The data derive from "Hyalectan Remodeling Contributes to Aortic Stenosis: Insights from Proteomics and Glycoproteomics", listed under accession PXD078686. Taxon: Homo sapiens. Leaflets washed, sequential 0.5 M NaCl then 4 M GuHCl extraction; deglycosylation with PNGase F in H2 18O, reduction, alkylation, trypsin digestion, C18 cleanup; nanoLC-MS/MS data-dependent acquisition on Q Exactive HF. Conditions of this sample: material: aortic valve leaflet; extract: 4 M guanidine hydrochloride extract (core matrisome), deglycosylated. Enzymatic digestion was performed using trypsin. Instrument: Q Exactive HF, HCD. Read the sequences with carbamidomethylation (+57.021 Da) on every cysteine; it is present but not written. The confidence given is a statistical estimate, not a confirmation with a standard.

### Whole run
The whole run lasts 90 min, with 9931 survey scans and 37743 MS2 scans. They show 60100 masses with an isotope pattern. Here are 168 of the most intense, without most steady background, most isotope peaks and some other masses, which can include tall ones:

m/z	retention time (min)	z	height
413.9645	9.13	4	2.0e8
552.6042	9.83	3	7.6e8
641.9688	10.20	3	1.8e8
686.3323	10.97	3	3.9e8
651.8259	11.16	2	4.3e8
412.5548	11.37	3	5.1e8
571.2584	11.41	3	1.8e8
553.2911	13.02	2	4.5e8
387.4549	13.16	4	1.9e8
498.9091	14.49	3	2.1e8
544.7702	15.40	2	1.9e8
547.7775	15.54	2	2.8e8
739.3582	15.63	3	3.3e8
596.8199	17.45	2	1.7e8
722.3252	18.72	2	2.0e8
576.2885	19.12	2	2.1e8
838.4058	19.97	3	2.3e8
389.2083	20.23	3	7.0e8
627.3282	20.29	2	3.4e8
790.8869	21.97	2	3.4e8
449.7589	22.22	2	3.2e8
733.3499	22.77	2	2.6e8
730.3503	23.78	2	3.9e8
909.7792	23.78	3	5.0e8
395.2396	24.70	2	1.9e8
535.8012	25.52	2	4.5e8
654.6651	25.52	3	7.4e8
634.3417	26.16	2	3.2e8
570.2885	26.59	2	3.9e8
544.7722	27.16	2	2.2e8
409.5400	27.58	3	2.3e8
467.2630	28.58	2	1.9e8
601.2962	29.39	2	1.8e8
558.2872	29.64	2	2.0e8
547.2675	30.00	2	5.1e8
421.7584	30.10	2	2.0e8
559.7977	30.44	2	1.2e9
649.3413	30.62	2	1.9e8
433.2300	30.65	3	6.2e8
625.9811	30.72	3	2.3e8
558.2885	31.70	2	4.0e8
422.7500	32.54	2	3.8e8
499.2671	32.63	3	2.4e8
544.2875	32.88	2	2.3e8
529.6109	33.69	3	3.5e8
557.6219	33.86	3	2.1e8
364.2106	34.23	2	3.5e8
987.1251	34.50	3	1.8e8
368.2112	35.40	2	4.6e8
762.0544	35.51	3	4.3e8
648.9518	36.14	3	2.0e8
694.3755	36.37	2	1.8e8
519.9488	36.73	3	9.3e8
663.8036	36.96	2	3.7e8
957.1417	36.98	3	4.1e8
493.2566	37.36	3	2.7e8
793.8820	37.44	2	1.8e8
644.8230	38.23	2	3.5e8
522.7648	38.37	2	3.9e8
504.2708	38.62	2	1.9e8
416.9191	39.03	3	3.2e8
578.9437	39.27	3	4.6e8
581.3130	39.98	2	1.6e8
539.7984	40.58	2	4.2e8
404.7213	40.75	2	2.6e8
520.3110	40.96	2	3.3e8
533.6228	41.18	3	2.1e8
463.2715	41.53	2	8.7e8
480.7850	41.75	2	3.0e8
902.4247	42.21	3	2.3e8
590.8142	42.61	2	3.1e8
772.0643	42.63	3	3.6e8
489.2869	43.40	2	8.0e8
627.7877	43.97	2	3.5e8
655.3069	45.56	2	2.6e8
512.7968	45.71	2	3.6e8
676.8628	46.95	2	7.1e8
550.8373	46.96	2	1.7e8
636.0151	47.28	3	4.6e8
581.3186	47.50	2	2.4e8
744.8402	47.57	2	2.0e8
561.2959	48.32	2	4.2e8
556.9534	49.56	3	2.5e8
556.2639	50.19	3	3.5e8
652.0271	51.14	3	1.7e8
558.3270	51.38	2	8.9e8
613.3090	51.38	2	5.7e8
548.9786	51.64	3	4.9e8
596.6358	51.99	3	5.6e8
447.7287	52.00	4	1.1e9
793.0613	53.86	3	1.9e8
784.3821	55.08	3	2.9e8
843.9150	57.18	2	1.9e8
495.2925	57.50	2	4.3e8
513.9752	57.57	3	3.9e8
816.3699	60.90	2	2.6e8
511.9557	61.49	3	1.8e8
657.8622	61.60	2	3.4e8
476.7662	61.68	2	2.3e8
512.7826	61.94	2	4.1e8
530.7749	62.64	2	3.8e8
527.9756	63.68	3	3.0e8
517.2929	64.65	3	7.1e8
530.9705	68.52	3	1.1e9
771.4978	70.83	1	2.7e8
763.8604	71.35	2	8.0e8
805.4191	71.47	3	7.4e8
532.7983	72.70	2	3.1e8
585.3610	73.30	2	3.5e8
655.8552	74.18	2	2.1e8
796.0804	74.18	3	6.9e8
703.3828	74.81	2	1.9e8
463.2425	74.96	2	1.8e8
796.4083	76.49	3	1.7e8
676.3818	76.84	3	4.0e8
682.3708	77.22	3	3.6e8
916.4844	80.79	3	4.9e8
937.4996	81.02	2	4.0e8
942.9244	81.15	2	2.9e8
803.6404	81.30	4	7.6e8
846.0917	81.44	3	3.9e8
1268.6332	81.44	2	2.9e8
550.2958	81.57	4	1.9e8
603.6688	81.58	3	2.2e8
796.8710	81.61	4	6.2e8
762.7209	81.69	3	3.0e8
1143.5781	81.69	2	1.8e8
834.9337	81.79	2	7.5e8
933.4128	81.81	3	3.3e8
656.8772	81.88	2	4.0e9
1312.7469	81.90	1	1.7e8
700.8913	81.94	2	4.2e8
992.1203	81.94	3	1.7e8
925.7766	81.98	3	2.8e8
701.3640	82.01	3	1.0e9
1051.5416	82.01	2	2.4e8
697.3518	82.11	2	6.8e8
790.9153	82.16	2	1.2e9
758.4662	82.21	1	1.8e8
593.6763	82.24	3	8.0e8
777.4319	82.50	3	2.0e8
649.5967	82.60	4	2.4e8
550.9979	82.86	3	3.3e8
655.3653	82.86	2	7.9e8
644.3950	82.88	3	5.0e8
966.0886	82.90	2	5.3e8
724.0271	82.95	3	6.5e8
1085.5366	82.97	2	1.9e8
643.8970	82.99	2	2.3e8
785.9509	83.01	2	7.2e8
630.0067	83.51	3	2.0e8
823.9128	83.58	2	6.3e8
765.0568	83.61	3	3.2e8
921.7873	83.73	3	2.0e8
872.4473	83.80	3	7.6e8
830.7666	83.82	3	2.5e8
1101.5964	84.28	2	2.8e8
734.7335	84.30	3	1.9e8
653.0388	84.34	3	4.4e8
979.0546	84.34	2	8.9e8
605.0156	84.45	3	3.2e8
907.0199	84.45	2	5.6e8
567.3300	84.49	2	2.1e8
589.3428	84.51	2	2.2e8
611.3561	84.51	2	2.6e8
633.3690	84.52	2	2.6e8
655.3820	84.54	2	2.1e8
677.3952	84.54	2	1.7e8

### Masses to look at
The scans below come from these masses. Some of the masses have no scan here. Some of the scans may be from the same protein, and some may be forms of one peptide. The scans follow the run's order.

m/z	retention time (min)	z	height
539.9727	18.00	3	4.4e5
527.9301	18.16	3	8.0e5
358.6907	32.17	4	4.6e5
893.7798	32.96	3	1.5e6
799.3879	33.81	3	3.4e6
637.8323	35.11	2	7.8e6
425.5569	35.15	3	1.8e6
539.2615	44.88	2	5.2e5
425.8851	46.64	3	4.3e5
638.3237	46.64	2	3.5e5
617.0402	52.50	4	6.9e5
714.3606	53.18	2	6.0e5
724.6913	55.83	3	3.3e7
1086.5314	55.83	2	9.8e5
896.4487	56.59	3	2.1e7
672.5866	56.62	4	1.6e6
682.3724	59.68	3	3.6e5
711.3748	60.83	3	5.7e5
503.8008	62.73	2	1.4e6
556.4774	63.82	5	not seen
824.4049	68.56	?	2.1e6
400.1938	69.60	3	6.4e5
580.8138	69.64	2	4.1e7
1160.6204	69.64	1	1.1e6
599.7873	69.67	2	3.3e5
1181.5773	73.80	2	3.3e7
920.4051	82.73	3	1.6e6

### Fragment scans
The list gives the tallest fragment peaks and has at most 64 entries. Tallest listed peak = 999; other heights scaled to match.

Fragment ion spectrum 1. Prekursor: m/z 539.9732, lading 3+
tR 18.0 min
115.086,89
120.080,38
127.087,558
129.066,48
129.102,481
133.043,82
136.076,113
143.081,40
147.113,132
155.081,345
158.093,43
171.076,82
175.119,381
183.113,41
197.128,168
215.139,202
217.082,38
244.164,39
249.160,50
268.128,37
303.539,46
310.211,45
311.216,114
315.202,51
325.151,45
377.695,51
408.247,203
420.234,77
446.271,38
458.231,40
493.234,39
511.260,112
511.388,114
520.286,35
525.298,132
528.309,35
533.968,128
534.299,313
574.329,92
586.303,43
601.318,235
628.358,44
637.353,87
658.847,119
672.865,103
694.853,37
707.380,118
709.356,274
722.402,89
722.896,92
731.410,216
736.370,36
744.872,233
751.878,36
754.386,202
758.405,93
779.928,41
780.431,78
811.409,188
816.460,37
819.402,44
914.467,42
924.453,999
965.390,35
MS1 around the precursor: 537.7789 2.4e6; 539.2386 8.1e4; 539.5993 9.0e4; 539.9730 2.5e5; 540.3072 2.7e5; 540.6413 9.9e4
Match: RSTITSREIQTAVR (very high)
From: Histone H2B type 1-D (H2BC5, P58876) (or a close relative)
Peak annotations:
m/z 158.093: y1-NH3
m/z 175.119: y1
m/z 446.271: y4
m/z 533.968: p-H2O+++
m/z 534.299: p-NH3+++
m/z 574.329: y5
m/z 628.358: y11-H2O++
m/z 637.353: b11++
m/z 672.865: b12++
m/z 722.402: b13++
m/z 722.896: y13-NH3++
m/z 731.410: y13++
m/z 816.460: y7
m/z 914.467: b8-NH3

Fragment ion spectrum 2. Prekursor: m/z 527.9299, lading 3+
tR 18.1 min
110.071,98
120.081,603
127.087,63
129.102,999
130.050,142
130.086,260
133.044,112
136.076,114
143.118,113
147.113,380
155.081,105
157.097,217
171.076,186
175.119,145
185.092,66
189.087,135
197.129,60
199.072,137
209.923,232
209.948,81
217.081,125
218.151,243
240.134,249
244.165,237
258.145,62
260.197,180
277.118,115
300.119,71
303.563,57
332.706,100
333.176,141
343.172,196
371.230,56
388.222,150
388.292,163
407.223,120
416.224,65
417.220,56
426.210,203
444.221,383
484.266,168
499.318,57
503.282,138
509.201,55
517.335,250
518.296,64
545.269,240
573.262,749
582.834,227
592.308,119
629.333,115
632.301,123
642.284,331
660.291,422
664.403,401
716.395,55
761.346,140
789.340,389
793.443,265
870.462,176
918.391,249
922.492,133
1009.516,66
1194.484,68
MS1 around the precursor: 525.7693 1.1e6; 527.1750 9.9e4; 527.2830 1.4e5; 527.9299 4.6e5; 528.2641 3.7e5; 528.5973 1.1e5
Match: RGETESEEFEKLK (very high)
From: Caldesmon (CALD1, Q05682)
Peak annotations:
m/z 120.081: F immonium
m/z 129.102: y1-H2O
m/z 130.086: y1-NH3
m/z 147.113: y1
m/z 189.087: internal-ES-CO
m/z 199.072: internal-ES-H2O
m/z 217.081: internal-ES
m/z 240.134: internal-EK-H2O
m/z 258.145: internal-EK
m/z 260.197: y2
m/z 277.118: internal-EF
m/z 332.706: y5++
m/z 343.172: b3
m/z 371.230: internal-EKL
m/z 388.222: y6-H2O++
m/z 388.292: y3
m/z 416.224: a4
m/z 426.210: b4-H2O
m/z 444.221: b4
m/z 499.318: y4-H2O
m/z 517.335: y4
m/z 518.296: internal-FEKL
m/z 545.269: a5
m/z 573.262: b5
m/z 632.301: a6
m/z 642.284: b6-H2O
m/z 660.291: b6
m/z 664.403: y5
m/z 761.346: a7
m/z 789.340: b7
m/z 793.443: y6
m/z 918.391: b8
m/z 922.492: y7
m/z 1009.516: y8
m/z 1194.484: b10

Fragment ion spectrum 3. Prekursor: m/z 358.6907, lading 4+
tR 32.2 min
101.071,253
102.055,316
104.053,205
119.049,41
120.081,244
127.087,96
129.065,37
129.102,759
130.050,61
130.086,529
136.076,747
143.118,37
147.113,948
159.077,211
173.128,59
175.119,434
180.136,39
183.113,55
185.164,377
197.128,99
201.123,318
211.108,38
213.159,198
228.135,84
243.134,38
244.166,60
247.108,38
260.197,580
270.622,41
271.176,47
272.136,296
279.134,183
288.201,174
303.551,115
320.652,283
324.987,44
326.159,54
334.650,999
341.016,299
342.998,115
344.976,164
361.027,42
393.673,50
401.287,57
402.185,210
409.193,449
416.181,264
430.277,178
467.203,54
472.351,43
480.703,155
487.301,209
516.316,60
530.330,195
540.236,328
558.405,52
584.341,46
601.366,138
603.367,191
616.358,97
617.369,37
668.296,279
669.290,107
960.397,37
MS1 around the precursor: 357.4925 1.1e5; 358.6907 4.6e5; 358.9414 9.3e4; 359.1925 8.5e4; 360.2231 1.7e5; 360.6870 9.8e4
Match: RN[+0.9840]HMQYEIVIK (high)
From: Inter-alpha-trypsin inhibitor heavy chain H1 (ITIH1, P19827)
Peak annotations:
m/z 101.071: Q immonium
m/z 102.055: E immonium
m/z 104.053: M immonium
m/z 129.102: y1-H2O
m/z 130.086: y1-NH3
m/z 136.076: Y immonium
m/z 147.113: y1
m/z 180.136: y3++
m/z 185.164: internal-IV-CO
m/z 213.159: internal-IV
m/z 243.134: internal-EI
m/z 260.197: y2
m/z 270.622: b4++
m/z 272.136: b2
m/z 334.650: b5++
m/z 409.193: b3
m/z 416.181: b6++
m/z 472.351: y4
m/z 480.703: b7++
m/z 540.236: b4
m/z 668.296: b5
m/z 960.397: b7

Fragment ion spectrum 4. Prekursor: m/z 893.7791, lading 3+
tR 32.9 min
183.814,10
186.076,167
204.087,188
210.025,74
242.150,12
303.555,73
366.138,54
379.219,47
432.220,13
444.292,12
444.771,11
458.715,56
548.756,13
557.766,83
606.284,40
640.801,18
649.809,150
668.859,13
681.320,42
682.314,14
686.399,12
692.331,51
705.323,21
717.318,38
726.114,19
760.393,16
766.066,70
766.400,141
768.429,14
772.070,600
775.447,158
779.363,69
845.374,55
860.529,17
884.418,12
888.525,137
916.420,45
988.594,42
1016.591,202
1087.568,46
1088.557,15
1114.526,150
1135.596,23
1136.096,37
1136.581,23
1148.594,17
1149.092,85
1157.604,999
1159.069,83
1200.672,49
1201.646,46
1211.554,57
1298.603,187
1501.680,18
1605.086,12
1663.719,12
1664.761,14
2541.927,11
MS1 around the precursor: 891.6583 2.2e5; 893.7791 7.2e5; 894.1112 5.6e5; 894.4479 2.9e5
Match: no confident match

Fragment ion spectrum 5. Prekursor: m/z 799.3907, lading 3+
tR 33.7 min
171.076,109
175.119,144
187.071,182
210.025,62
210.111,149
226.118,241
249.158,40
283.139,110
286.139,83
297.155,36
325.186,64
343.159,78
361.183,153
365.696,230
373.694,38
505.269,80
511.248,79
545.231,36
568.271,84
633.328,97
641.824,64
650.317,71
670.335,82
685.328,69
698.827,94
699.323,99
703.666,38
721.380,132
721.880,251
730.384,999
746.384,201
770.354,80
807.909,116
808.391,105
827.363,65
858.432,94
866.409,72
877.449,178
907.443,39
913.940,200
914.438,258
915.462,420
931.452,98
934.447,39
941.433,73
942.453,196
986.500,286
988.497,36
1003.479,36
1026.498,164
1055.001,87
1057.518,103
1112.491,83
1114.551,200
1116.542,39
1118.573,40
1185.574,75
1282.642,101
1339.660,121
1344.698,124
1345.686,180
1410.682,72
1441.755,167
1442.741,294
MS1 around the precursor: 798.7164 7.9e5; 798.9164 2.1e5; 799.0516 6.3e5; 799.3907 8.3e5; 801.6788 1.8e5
Match: unidentified

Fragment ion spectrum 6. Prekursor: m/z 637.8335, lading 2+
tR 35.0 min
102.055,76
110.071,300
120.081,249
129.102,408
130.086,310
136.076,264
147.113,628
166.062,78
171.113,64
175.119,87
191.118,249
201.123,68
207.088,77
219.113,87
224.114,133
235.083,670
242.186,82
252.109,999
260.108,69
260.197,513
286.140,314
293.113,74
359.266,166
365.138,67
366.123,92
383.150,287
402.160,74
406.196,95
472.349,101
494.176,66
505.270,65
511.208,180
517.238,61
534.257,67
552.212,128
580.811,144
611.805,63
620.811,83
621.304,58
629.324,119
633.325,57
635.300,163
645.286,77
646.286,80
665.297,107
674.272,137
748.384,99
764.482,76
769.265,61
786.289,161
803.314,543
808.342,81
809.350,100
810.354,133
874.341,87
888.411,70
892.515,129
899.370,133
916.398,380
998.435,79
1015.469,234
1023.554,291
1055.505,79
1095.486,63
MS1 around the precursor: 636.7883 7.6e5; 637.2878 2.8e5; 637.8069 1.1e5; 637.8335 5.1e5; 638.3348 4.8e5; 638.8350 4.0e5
Compared with scan 3, this peptide measures about 157.08 Da lighter. The peaks in common include scan 3's y1, y2 and y4. Moved by the same mass, divided by the ion's charge: scan 3's b3 to 252.109 (b2 here), b4 to 383.150 (b3 here), b5 to 511.208 (b4 here), b7 to 803.314 (b6 here), b7++ to 402.160 (b6++ here).
Match: NHMQYEIVIK (very high)
From: Inter-alpha-trypsin inhibitor heavy chain H1 (ITIH1, P19827)
Peak annotations:
m/z 102.055: E immonium
m/z 110.071: H immonium
m/z 129.102: y1-H2O
m/z 130.086: y1-NH3
m/z 136.076: Y immonium
m/z 147.113: y1
m/z 224.114: a2
m/z 235.083: b2-NH3
m/z 242.186: y2-H2O
m/z 252.109: b2
m/z 260.108: internal-MQ
m/z 260.197: y2
m/z 293.113: internal-YE
m/z 359.266: y3
m/z 365.138: b3-H2O
m/z 366.123: b3-NH3
m/z 383.150: b3
m/z 402.160: b6++
m/z 406.196: internal-YEI
m/z 472.349: y4
m/z 505.270: internal-YEIV
m/z 511.208: b4
m/z 534.257: internal-QYEI
m/z 552.212: internal-MQYE
m/z 580.811: y9++
m/z 629.324: p-NH3++
m/z 674.272: b5
m/z 786.289: b6-NH3
m/z 803.314: b6
m/z 892.515: y7
m/z 899.370: b7-NH3
m/z 916.398: b7
m/z 998.435: b8-NH3
m/z 1015.469: b8
m/z 1023.554: y8

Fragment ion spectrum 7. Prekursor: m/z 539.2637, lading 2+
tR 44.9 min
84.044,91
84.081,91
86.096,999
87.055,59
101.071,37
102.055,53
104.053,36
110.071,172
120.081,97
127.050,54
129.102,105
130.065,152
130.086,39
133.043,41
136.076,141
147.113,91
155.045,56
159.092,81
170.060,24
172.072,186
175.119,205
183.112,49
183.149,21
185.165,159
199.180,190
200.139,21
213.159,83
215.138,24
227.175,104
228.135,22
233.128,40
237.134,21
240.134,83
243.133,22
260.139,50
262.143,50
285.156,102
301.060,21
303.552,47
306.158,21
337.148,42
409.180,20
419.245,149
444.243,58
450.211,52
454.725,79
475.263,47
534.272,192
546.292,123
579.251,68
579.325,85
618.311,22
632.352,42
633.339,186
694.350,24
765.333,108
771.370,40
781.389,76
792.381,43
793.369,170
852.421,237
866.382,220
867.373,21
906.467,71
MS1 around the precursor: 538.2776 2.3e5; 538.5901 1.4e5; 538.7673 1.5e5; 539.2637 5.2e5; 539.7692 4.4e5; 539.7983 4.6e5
Match: GNLCVN[+0.9840]LMR (very high)
From: Complement C1q subcomponent subunit B (C1QB, P02746)
Peak annotations:
m/z 86.096: L/I immonium
m/z 87.055: N immonium
m/z 104.053: M immonium
m/z 133.043: C(cam) immonium
m/z 155.045: b2-NH3
m/z 172.072: b2
m/z 175.119: y1
m/z 285.156: b3
m/z 306.158: y2
m/z 419.245: y3
m/z 534.272: y4
m/z 633.339: y5
m/z 793.369: y6

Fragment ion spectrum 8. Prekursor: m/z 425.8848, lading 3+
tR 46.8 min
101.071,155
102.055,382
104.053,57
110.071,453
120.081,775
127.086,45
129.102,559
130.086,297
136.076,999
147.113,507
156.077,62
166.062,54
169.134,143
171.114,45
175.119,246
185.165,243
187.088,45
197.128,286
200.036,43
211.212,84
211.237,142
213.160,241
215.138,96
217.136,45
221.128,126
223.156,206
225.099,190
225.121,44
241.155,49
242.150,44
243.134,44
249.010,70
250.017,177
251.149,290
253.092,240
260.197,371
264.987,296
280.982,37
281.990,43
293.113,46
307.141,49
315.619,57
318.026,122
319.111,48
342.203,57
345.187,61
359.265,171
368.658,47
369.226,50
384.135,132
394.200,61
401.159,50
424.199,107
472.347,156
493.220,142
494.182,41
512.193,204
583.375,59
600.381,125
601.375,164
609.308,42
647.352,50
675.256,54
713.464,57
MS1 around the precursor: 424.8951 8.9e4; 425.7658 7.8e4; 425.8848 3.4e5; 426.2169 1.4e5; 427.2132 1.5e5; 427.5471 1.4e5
Compared with scan 6, this peptide measures about 0.98 Da heavier. Shared peaks include that scan's y1, y2, y3 and y4. Moved by the same mass: that scan's b2 to 253.092, b3 to 384.135, b4 to 512.193, b5 to 675.256.
Match: N[+0.9840]HMQYEIVIK (very high)
From: Inter-alpha-trypsin inhibitor heavy chain H1 (ITIH1, P19827)
Peak annotations:
m/z 101.071: Q immonium
m/z 102.055: E immonium
m/z 104.053: M immonium
m/z 110.071: H immonium
m/z 129.102: y1-H2O
m/z 130.086: y1-NH3
m/z 136.076: Y immonium
m/z 147.113: y1
m/z 225.099: a2
m/z 253.092: b2
m/z 260.197: y2
m/z 342.203: internal-EIV
m/z 359.265: y3
m/z 384.135: b3
m/z 472.347: y4
m/z 494.182: b4-H2O
m/z 512.193: b4
m/z 583.375: y5-H2O
m/z 675.256: b5

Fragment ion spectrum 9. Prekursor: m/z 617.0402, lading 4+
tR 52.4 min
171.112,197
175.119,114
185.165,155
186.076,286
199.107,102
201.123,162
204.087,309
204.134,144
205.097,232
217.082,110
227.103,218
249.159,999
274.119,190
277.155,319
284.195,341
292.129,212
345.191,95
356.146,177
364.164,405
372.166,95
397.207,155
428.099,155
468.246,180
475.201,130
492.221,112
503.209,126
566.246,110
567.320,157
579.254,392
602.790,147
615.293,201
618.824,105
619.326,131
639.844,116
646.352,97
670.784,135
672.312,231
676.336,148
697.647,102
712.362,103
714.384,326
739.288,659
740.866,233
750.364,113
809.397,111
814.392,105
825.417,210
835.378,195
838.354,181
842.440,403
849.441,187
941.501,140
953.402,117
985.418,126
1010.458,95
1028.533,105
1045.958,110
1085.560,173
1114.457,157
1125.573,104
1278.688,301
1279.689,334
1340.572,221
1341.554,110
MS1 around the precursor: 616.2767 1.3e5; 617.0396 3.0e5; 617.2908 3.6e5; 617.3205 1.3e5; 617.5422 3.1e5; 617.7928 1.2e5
Match: YLVALGHAYHPEEFVCSQCGK (very high)
From: PDZ and LIM domain protein 7 (PDLIM7, Q9NR12)
Peak annotations:
m/z 204.134: y2
m/z 249.159: a2
m/z 277.155: b2
m/z 284.195: internal-LVA
m/z 356.146: internal-PEE
m/z 364.164: y3
m/z 372.166: internal-HAY
m/z 475.201: y4-NH3
m/z 492.221: y4
m/z 503.209: internal-PEEF
m/z 579.254: y5
m/z 670.784: y11++
m/z 676.336: b12++
m/z 739.288: y6
m/z 740.866: b13++
m/z 814.392: b14++
m/z 838.354: y7
m/z 953.402: y16++
m/z 985.418: y8
m/z 1114.457: y9
m/z 1125.573: b10
m/z 1340.572: y11

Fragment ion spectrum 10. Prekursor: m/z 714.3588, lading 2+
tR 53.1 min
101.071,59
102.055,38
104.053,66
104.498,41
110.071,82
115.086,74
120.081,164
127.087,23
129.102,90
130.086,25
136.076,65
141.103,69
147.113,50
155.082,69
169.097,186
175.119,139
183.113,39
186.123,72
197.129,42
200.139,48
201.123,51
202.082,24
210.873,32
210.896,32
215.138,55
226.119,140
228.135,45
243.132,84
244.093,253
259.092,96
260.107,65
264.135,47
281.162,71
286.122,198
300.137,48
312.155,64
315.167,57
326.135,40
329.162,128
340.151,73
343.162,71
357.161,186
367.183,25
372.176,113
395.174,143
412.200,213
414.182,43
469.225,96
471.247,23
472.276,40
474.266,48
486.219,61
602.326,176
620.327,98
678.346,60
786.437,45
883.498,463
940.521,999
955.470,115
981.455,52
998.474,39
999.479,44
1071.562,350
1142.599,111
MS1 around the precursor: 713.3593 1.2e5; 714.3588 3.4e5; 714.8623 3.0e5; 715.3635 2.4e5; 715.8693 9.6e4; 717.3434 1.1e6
Match: MGPAMGPALGAGIER (very high)
From: Heterogeneous nuclear ribonucleoprotein M (HNRNPM, P52272)
Peak annotations:
m/z 102.055: E immonium
m/z 104.053: M immonium
m/z 127.087: internal-GP-CO
m/z 141.103: internal-PA-CO
m/z 155.082: internal-GP
m/z 169.097: internal-PA
m/z 175.119: y1
m/z 215.138: internal-IE-CO
m/z 226.119: internal-GPA
m/z 243.132: internal-IE
m/z 260.107: internal-AMG
m/z 286.122: b3
m/z 300.137: internal-PAM
m/z 329.162: a4
m/z 357.161: b4
m/z 474.266: y4
m/z 602.326: y6
m/z 620.327: y13++
m/z 883.498: y9
m/z 940.521: y10
m/z 1071.562: y11
m/z 1142.599: y12

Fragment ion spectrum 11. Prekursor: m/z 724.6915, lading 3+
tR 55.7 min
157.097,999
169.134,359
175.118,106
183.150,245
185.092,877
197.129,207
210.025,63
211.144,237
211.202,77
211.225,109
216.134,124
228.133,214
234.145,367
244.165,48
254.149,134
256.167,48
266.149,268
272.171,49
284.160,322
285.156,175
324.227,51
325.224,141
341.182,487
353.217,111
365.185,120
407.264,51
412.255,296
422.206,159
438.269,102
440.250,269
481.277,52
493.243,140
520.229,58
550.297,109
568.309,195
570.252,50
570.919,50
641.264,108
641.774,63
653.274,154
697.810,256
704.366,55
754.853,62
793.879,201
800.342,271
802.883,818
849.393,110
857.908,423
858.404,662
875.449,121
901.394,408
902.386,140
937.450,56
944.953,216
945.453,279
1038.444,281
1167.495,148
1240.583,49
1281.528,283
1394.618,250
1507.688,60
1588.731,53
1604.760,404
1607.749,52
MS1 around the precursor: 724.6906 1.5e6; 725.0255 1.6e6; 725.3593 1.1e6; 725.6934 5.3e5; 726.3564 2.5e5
Match: SPVGVQPILNEHTFCAGMSK (very high)
From: Haptoglobin (HP, P00738)
Peak annotations:
m/z 157.097: a2
m/z 169.134: internal-PV-CO
m/z 183.150: internal-PI-CO
m/z 185.092: b2
m/z 197.129: internal-PV
m/z 211.144: internal-PI
m/z 216.134: y2-H2O
m/z 228.133: internal-VQ
m/z 234.145: y2
m/z 254.149: internal-PVG
m/z 256.167: a3
m/z 266.149: b3-H2O
m/z 284.160: b3
m/z 285.156: internal-GVQ
m/z 324.227: internal-PIL
m/z 341.182: b4
m/z 353.217: internal-PVGV
m/z 365.185: y3
m/z 412.255: a5
m/z 422.206: y4
m/z 438.269: internal-VQPI
m/z 440.250: b5
m/z 481.277: internal-PVGVQ
m/z 493.243: y5
m/z 550.297: b6-H2O
m/z 568.309: b6
m/z 641.264: y11++
m/z 653.274: y6
m/z 697.810: y12++
m/z 793.879: y14-H2O++
m/z 800.342: y7
m/z 802.883: y14++
m/z 857.908: y15-H2O++
m/z 858.404: y15-NH3++
m/z 901.394: y8
m/z 944.953: y17++
m/z 945.453: y17++ iso1
m/z 1038.444: y9
m/z 1167.495: y10
m/z 1281.528: y11
m/z 1394.618: y12
m/z 1507.688: y13
m/z 1604.760: y14

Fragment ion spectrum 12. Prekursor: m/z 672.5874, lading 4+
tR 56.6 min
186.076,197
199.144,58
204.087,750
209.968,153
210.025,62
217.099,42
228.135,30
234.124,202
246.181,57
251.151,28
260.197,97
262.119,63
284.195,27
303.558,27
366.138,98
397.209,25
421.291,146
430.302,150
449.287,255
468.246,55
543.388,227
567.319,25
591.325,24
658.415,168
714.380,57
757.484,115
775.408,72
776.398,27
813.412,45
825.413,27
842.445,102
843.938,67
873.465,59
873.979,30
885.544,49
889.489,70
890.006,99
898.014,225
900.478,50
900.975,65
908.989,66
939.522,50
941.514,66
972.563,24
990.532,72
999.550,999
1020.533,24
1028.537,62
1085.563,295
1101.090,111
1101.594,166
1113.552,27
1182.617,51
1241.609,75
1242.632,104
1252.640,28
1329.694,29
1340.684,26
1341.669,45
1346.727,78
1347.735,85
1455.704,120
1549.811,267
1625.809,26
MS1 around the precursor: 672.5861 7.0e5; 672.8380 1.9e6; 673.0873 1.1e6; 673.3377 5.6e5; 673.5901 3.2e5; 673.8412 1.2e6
Match: VVLHPN[+892.3172]YSQVDIGLIK (high)
From: Haptoglobin (HP, P00738)
Peak annotations:
m/z 186.076: oxonium HexNAc-H2O
m/z 199.144: b2
m/z 204.087: oxonium HexNAc
m/z 228.135: internal-QV
m/z 251.151: internal-LH
m/z 260.197: y2
m/z 284.195: internal-IGL
m/z 366.138: oxonium HexHexNAc
m/z 421.291: a4
m/z 430.302: y4
m/z 449.287: b4
m/z 543.388: y5
m/z 658.415: y6
m/z 757.484: y7
m/z 885.544: y8
m/z 898.014: Y0++
m/z 972.563: y9
m/z 999.550: Y1++
m/z 1020.533: b9-H2O
m/z 1101.090: Y2++
m/z 1101.594: Y2++ iso1
m/z 1252.640: b11
m/z 1329.694: y12-NH3
m/z 1346.727: y12
m/z 1347.735: y12 iso1

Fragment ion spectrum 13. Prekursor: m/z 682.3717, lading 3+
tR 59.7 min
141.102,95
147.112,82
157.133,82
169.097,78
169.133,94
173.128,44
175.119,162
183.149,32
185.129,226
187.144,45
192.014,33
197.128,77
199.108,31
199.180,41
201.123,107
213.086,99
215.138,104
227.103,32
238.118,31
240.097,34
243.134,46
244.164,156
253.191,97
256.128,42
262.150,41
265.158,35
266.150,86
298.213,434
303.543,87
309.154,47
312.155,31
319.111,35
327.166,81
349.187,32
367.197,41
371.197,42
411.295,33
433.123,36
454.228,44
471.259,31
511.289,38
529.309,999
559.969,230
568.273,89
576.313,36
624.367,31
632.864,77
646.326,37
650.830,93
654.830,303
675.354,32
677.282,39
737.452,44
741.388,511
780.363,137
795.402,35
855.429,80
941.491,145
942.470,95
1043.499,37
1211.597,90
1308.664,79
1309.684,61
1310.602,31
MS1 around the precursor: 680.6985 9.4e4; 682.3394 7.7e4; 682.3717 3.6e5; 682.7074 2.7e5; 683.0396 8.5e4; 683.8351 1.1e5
Match: LAILPASAPPATSNPDPAVSR (very high)
From: Inter-alpha-trypsin inhibitor heavy chain H4 (ITIH4, Q14624)
Peak annotations:
m/z 141.102: internal-PA-CO
m/z 157.133: a2
m/z 169.097: internal-PA
m/z 175.119: y1
m/z 185.129: b2
m/z 213.086: internal-PD
m/z 238.118: internal-PAS-H2O
m/z 256.128: internal-PAS
m/z 262.150: y2
m/z 265.158: y5++
m/z 266.150: internal-APP
m/z 298.213: b3
m/z 327.166: internal-PASA
m/z 367.197: internal-PPAT
m/z 371.197: y7++
m/z 411.295: b4
m/z 454.228: internal-PPATS
m/z 529.309: y5
m/z 568.273: internal-PPATSN
m/z 654.830: y13++
m/z 737.452: b8
m/z 741.388: y7
m/z 855.429: y8
m/z 942.470: y9
m/z 1043.499: y10
m/z 1211.597: y12
m/z 1308.664: y13

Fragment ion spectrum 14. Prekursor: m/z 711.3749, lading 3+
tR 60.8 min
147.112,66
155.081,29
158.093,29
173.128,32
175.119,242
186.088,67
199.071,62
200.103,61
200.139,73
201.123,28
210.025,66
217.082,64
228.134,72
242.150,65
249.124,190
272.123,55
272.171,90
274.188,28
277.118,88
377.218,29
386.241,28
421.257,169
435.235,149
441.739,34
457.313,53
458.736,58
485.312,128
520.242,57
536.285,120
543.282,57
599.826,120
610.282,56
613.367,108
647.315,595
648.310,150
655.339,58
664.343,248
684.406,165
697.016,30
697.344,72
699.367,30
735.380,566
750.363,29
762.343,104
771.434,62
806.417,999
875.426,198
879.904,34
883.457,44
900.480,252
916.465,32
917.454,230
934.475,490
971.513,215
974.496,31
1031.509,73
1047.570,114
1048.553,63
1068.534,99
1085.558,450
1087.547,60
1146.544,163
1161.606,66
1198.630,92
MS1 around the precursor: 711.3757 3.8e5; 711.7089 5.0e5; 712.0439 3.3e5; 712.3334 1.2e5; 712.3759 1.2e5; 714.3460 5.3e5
Match: KGSLVQASEANLQAAQDFVR (very high)
From: Inter-alpha-trypsin inhibitor heavy chain H1 (ITIH1, P19827)
Peak annotations:
m/z 158.093: y1-NH3
m/z 173.128: internal-SL-CO
m/z 175.119: y1
m/z 186.088: internal-AN
m/z 199.071: internal-SE-H2O
m/z 200.103: internal-QA
m/z 200.139: internal-VQ-CO
m/z 201.123: internal-SL
m/z 217.082: internal-SE
m/z 228.134: internal-VQ
m/z 242.150: internal-LQ
m/z 274.188: y2
m/z 377.218: b8-H2O++
m/z 386.241: b4
m/z 421.257: y3
m/z 441.739: b9-H2O++
m/z 457.313: a5
m/z 458.736: y8-H2O++
m/z 485.312: b5
m/z 536.285: y4
m/z 543.282: b11++
m/z 599.826: b12++
m/z 613.367: b6
m/z 647.315: y5-NH3
m/z 655.339: b13-NH3++
m/z 664.343: y5
m/z 684.406: b7
m/z 699.367: b14++
m/z 735.380: y6
m/z 771.434: b8
m/z 806.417: y7
m/z 883.457: b9-NH3
m/z 900.480: b9
m/z 916.465: y8-H2O
m/z 917.454: y8-NH3
m/z 934.475: y8
m/z 971.513: b10
m/z 1047.570: y9
m/z 1068.534: b11-NH3
m/z 1085.558: b11
m/z 1161.606: y10

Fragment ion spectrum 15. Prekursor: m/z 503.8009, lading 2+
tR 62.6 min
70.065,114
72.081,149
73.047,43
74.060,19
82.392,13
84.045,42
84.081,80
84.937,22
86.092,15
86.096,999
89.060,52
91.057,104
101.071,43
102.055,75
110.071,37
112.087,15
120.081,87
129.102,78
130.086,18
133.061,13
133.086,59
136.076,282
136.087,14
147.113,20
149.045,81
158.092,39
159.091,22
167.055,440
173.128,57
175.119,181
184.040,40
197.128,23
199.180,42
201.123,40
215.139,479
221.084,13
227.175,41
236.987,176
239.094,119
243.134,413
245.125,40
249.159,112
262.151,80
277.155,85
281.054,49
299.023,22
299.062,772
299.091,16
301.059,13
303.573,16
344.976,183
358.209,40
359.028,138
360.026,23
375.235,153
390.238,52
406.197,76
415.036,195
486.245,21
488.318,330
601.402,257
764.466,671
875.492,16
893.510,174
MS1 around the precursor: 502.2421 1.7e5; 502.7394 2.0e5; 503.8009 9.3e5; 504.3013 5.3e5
Match: LEYLLLSR (very high)
From: Insulin-like growth factor-binding protein complex acid labile subunit (IGFALS, P35858)
Peak annotations:
m/z 84.045: E-H2O immonium
m/z 86.096: L/I immonium
m/z 102.055: E immonium
m/z 112.087: R-NH3 immonium
m/z 136.076: Y immonium
m/z 158.092: y1-NH3
m/z 173.128: internal-LS-CO
m/z 175.119: y1
m/z 199.180: internal-LL-CO
m/z 201.123: internal-LS
m/z 215.139: a2
m/z 227.175: internal-LL
m/z 243.134: b2
m/z 245.125: y2-NH3
m/z 249.159: internal-YL-CO
m/z 262.151: y2
m/z 277.155: internal-YL
m/z 358.209: y3-NH3
m/z 375.235: y3
m/z 390.238: internal-YLL
m/z 406.197: b3
m/z 488.318: y4
m/z 601.402: y5
m/z 764.466: y6
m/z 875.492: y7-H2O
m/z 893.510: y7

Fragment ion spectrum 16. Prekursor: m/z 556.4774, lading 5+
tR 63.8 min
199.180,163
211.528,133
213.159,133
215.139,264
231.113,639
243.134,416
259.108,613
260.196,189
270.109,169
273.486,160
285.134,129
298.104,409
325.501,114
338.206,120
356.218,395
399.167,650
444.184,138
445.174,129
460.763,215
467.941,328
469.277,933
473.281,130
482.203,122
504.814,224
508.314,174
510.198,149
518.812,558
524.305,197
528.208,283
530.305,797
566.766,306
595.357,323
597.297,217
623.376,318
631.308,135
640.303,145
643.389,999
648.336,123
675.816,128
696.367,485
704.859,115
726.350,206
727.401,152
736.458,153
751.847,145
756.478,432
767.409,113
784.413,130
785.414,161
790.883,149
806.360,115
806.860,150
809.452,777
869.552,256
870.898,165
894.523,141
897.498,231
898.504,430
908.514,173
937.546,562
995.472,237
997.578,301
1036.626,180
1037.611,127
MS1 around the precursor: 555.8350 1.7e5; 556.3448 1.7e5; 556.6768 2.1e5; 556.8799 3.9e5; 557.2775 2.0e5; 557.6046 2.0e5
Match: none found

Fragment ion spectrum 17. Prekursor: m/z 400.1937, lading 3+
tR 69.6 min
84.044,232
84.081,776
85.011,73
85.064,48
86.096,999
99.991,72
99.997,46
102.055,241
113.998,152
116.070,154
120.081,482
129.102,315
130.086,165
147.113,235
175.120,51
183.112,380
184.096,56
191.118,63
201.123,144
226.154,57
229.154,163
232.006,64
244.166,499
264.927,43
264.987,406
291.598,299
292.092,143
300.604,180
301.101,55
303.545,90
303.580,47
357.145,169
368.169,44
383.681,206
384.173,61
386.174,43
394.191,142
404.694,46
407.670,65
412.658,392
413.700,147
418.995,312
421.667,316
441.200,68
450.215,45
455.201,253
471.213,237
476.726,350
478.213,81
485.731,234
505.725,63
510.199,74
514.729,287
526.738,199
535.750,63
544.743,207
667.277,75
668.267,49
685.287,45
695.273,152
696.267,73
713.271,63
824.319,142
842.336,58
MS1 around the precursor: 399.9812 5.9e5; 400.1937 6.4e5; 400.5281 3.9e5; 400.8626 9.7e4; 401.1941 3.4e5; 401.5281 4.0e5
Match: EVAFDLEIPK with a calcium ion in place of two protons (+37.947 Da); the site is not settled (high)
From: Inter-alpha-trypsin inhibitor heavy chain H1 (ITIH1, P19827)
Peak annotations:
m/z 84.044: E-H2O immonium
m/z 84.081: K-NH3 immonium
m/z 86.096: L/I immonium
m/z 102.055: a1
m/z 120.081: F immonium
m/z 129.102: y1-H2O
m/z 130.086: y1-NH3
m/z 147.113: y1
m/z 201.123: a2
m/z 226.154: y2-H2O
m/z 244.166: y2
m/z 368.169: y6-NH3++
m/z 394.191: p-H2O+++
m/z 441.200: y7-H2O++
m/z 450.215: y7++
m/z 476.726: y8-H2O++
m/z 485.731: y8++
m/z 685.287: a6
m/z 695.273: b6-H2O
m/z 713.271: b6
m/z 824.319: b7-H2O
m/z 842.336: b7

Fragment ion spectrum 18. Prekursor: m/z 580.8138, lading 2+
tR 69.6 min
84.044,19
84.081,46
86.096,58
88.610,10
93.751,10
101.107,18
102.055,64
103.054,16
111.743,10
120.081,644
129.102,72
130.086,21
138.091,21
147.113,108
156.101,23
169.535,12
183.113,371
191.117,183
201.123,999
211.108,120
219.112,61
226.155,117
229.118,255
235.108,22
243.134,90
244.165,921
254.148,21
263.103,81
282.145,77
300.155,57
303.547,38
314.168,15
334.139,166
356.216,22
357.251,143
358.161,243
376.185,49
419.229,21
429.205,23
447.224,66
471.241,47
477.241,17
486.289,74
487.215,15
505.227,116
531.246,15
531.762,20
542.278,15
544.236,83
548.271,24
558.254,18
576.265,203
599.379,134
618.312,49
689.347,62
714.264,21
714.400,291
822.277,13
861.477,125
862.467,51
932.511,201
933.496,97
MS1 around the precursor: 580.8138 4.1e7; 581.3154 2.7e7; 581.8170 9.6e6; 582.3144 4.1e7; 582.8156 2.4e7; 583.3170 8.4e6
Match: EVAFDLEIPK (very high)
From: Inter-alpha-trypsin inhibitor heavy chain H1 (ITIH1, P19827)
Peak annotations:
m/z 84.044: E-H2O immonium
m/z 84.081: K-NH3 immonium
m/z 86.096: L/I immonium
m/z 101.107: K immonium
m/z 102.055: a1
m/z 120.081: F immonium
m/z 129.102: y1-H2O
m/z 130.086: y1-NH3
m/z 147.113: y1
m/z 191.117: internal-AF-CO
m/z 201.123: a2
m/z 211.108: b2-H2O
m/z 219.112: internal-AF
m/z 226.155: y2-H2O
m/z 229.118: b2
m/z 235.108: internal-FD-CO
m/z 243.134: internal-LE
m/z 244.165: y2
m/z 263.103: internal-FD
m/z 282.145: b3-H2O
m/z 300.155: b3
m/z 334.139: internal-AFD
m/z 356.216: internal-LEI
m/z 357.251: y3
m/z 358.161: internal-DLE
m/z 376.185: internal-FDL
m/z 419.229: a4
m/z 447.224: b4
m/z 486.289: y4
m/z 505.227: internal-FDLE
m/z 544.236: b5-H2O
m/z 599.379: y5
m/z 714.400: y6
m/z 861.477: y7
m/z 932.511: y8

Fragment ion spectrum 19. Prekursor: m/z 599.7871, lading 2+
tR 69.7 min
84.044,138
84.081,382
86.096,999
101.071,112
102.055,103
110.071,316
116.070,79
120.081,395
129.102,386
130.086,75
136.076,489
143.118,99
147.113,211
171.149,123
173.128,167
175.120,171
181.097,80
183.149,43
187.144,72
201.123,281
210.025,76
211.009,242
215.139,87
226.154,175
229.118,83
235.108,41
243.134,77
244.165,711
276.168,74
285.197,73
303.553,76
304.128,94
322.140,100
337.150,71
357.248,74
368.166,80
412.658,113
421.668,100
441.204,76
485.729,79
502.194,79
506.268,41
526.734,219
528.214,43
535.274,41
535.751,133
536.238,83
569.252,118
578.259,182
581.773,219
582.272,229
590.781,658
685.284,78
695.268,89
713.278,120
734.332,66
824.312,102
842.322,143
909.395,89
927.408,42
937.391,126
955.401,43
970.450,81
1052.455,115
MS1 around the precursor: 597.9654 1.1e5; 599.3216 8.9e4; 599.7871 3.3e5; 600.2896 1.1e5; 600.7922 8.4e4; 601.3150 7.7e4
Same neutral mass as scan 17, in a different charge state and at about the same time. Shared peaks include that scan's b6, b7, y1, y2 and y8++.
Match: EVAFDLEIPK plus a calcium ion in place of two protons (+37.947 Da), site not determined (high)
From: Inter-alpha-trypsin inhibitor heavy chain H1 (ITIH1, P19827)
Peak annotations:
m/z 84.044: E-H2O immonium
m/z 84.081: K-NH3 immonium
m/z 86.096: L/I immonium
m/z 102.055: a1
m/z 120.081: F immonium
m/z 129.102: y1-H2O
m/z 130.086: y1-NH3
m/z 147.113: y1
m/z 201.123: a2
m/z 215.139: internal-LE-CO
m/z 226.154: y2-H2O
m/z 229.118: b2
m/z 243.134: internal-LE
m/z 244.165: y2
m/z 357.248: y3
m/z 368.166: y6-NH3++
m/z 441.204: y7-H2O++
m/z 485.729: y8++
m/z 590.781: p-H2O++
m/z 685.284: a6
m/z 695.268: b6-H2O
m/z 713.278: b6
m/z 734.332: y6-H2O
m/z 824.312: b7-H2O
m/z 842.322: b7
m/z 927.408: a8
m/z 937.391: b8-H2O
m/z 955.401: b8
m/z 970.450: y8
m/z 1052.455: b9

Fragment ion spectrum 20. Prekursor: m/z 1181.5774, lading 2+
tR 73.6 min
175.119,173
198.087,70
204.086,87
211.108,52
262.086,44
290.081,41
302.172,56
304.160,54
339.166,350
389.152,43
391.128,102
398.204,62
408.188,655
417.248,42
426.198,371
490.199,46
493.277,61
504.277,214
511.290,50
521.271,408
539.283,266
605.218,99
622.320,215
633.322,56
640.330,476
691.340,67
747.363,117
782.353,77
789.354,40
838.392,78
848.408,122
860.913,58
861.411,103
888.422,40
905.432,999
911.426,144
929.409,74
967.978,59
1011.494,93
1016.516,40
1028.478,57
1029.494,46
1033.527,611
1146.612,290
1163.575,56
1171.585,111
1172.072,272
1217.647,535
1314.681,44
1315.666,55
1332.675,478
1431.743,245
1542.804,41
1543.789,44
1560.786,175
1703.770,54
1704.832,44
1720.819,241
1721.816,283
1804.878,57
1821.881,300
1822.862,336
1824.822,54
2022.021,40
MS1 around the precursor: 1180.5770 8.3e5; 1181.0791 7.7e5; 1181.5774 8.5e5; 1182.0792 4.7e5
Match: M[+15.9949]GSGIERMGPLGLDHMASSIER with an M+2 precursor (very low); alternatively MGSGIERM[+15.9949]GPLGLDHMASSIER with an M+2 precursor (very low); alternatively MGSGIERMGPLGLDHM[+15.9949]ASSIER with an M+2 precursor (very low)
The site of the modification is ambiguous.
From: Heterogeneous nuclear ribonucleoprotein M (HNRNPM, P52272), if the peptide is right
Peak annotations under the best match:
m/z 175.119: y1
m/z 304.160: y2
m/z 398.204: b5-CH4SO
m/z 417.248: y3
m/z 504.277: y4
m/z 1315.666: b13

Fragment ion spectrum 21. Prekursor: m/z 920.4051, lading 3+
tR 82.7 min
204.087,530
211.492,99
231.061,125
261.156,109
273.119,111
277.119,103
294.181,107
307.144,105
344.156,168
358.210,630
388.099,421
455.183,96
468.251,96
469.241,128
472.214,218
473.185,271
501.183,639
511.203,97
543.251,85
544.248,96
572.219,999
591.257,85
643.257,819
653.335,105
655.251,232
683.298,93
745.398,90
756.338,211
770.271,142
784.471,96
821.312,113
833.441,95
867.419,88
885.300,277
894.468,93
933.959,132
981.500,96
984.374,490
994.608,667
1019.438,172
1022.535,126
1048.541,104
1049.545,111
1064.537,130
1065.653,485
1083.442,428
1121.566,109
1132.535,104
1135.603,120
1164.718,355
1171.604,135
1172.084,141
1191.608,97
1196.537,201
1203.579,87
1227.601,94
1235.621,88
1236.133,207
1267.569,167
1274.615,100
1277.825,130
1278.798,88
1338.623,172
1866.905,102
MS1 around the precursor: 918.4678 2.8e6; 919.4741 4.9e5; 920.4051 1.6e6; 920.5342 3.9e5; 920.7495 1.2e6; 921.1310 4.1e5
Match: no peptide assigned

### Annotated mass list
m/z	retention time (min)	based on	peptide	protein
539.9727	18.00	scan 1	RSTITSREIQTAVR	H2BC5 (or a close relative)
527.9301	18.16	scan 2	RGETESEEFEKLK	CALD1
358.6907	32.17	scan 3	RN[+0.9840]HMQYEIVIK	ITIH1
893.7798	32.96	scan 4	no label	-
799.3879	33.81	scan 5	no label	-
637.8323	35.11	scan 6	NHMQYEIVIK	ITIH1
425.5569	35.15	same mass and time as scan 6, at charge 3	NHMQYEIVIK	ITIH1
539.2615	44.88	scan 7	GNLCVN[+0.9840]LMR	C1QB
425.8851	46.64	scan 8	N[+0.9840]HMQYEIVIK	ITIH1
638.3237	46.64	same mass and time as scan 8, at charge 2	N[+0.9840]HMQYEIVIK	ITIH1
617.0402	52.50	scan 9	YLVALGHAYHPEEFVCSQCGK	PDLIM7
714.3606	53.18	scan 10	MGPAMGPALGAGIER	HNRNPM
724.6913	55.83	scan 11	SPVGVQPILNEHTFCAGMSK	HP
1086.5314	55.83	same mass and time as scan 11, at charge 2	SPVGVQPILNEHTFCAGMSK	HP
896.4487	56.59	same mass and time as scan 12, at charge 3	VVLHPN[+892.3172]YSQVDIGLIK	HP
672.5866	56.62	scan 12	VVLHPN[+892.3172]YSQVDIGLIK	HP
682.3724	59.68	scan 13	LAILPASAPPATSNPDPAVSR	ITIH4
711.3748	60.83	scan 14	KGSLVQASEANLQAAQDFVR	ITIH1
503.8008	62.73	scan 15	LEYLLLSR	IGFALS
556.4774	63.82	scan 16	no label	-
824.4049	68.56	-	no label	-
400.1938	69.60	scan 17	EVAFDLEIPK with a calcium ion in place of two protons (+37.947 Da) (unlocalised)	ITIH1
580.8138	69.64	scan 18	EVAFDLEIPK	ITIH1
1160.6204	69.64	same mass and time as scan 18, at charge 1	EVAFDLEIPK	ITIH1
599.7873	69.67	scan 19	EVAFDLEIPK, carrying a calcium ion in place of two protons (+37.947 Da) at an undetermined site	ITIH1
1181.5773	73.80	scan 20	M[+15.9949]GSGIERMGPLGLDHMASSIER with an M+2 precursor (only a guess)	HNRNPM, if the peptide is right
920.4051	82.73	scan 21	no label	-

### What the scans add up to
- Scans 3, 6, 8, 14, 17, 18 and 19: 4 peptides of Inter-alpha-trypsin inhibitor heavy chain H1 (ITIH1, P19827). These scans cover residues 84-93, 170-180 and 341-360 of its 911 residues.
- Scans 11 and 12: 2 peptides of Haptoglobin (HP, P00738). These scans cover residues 236-251 and 326-345 of its 406 residues.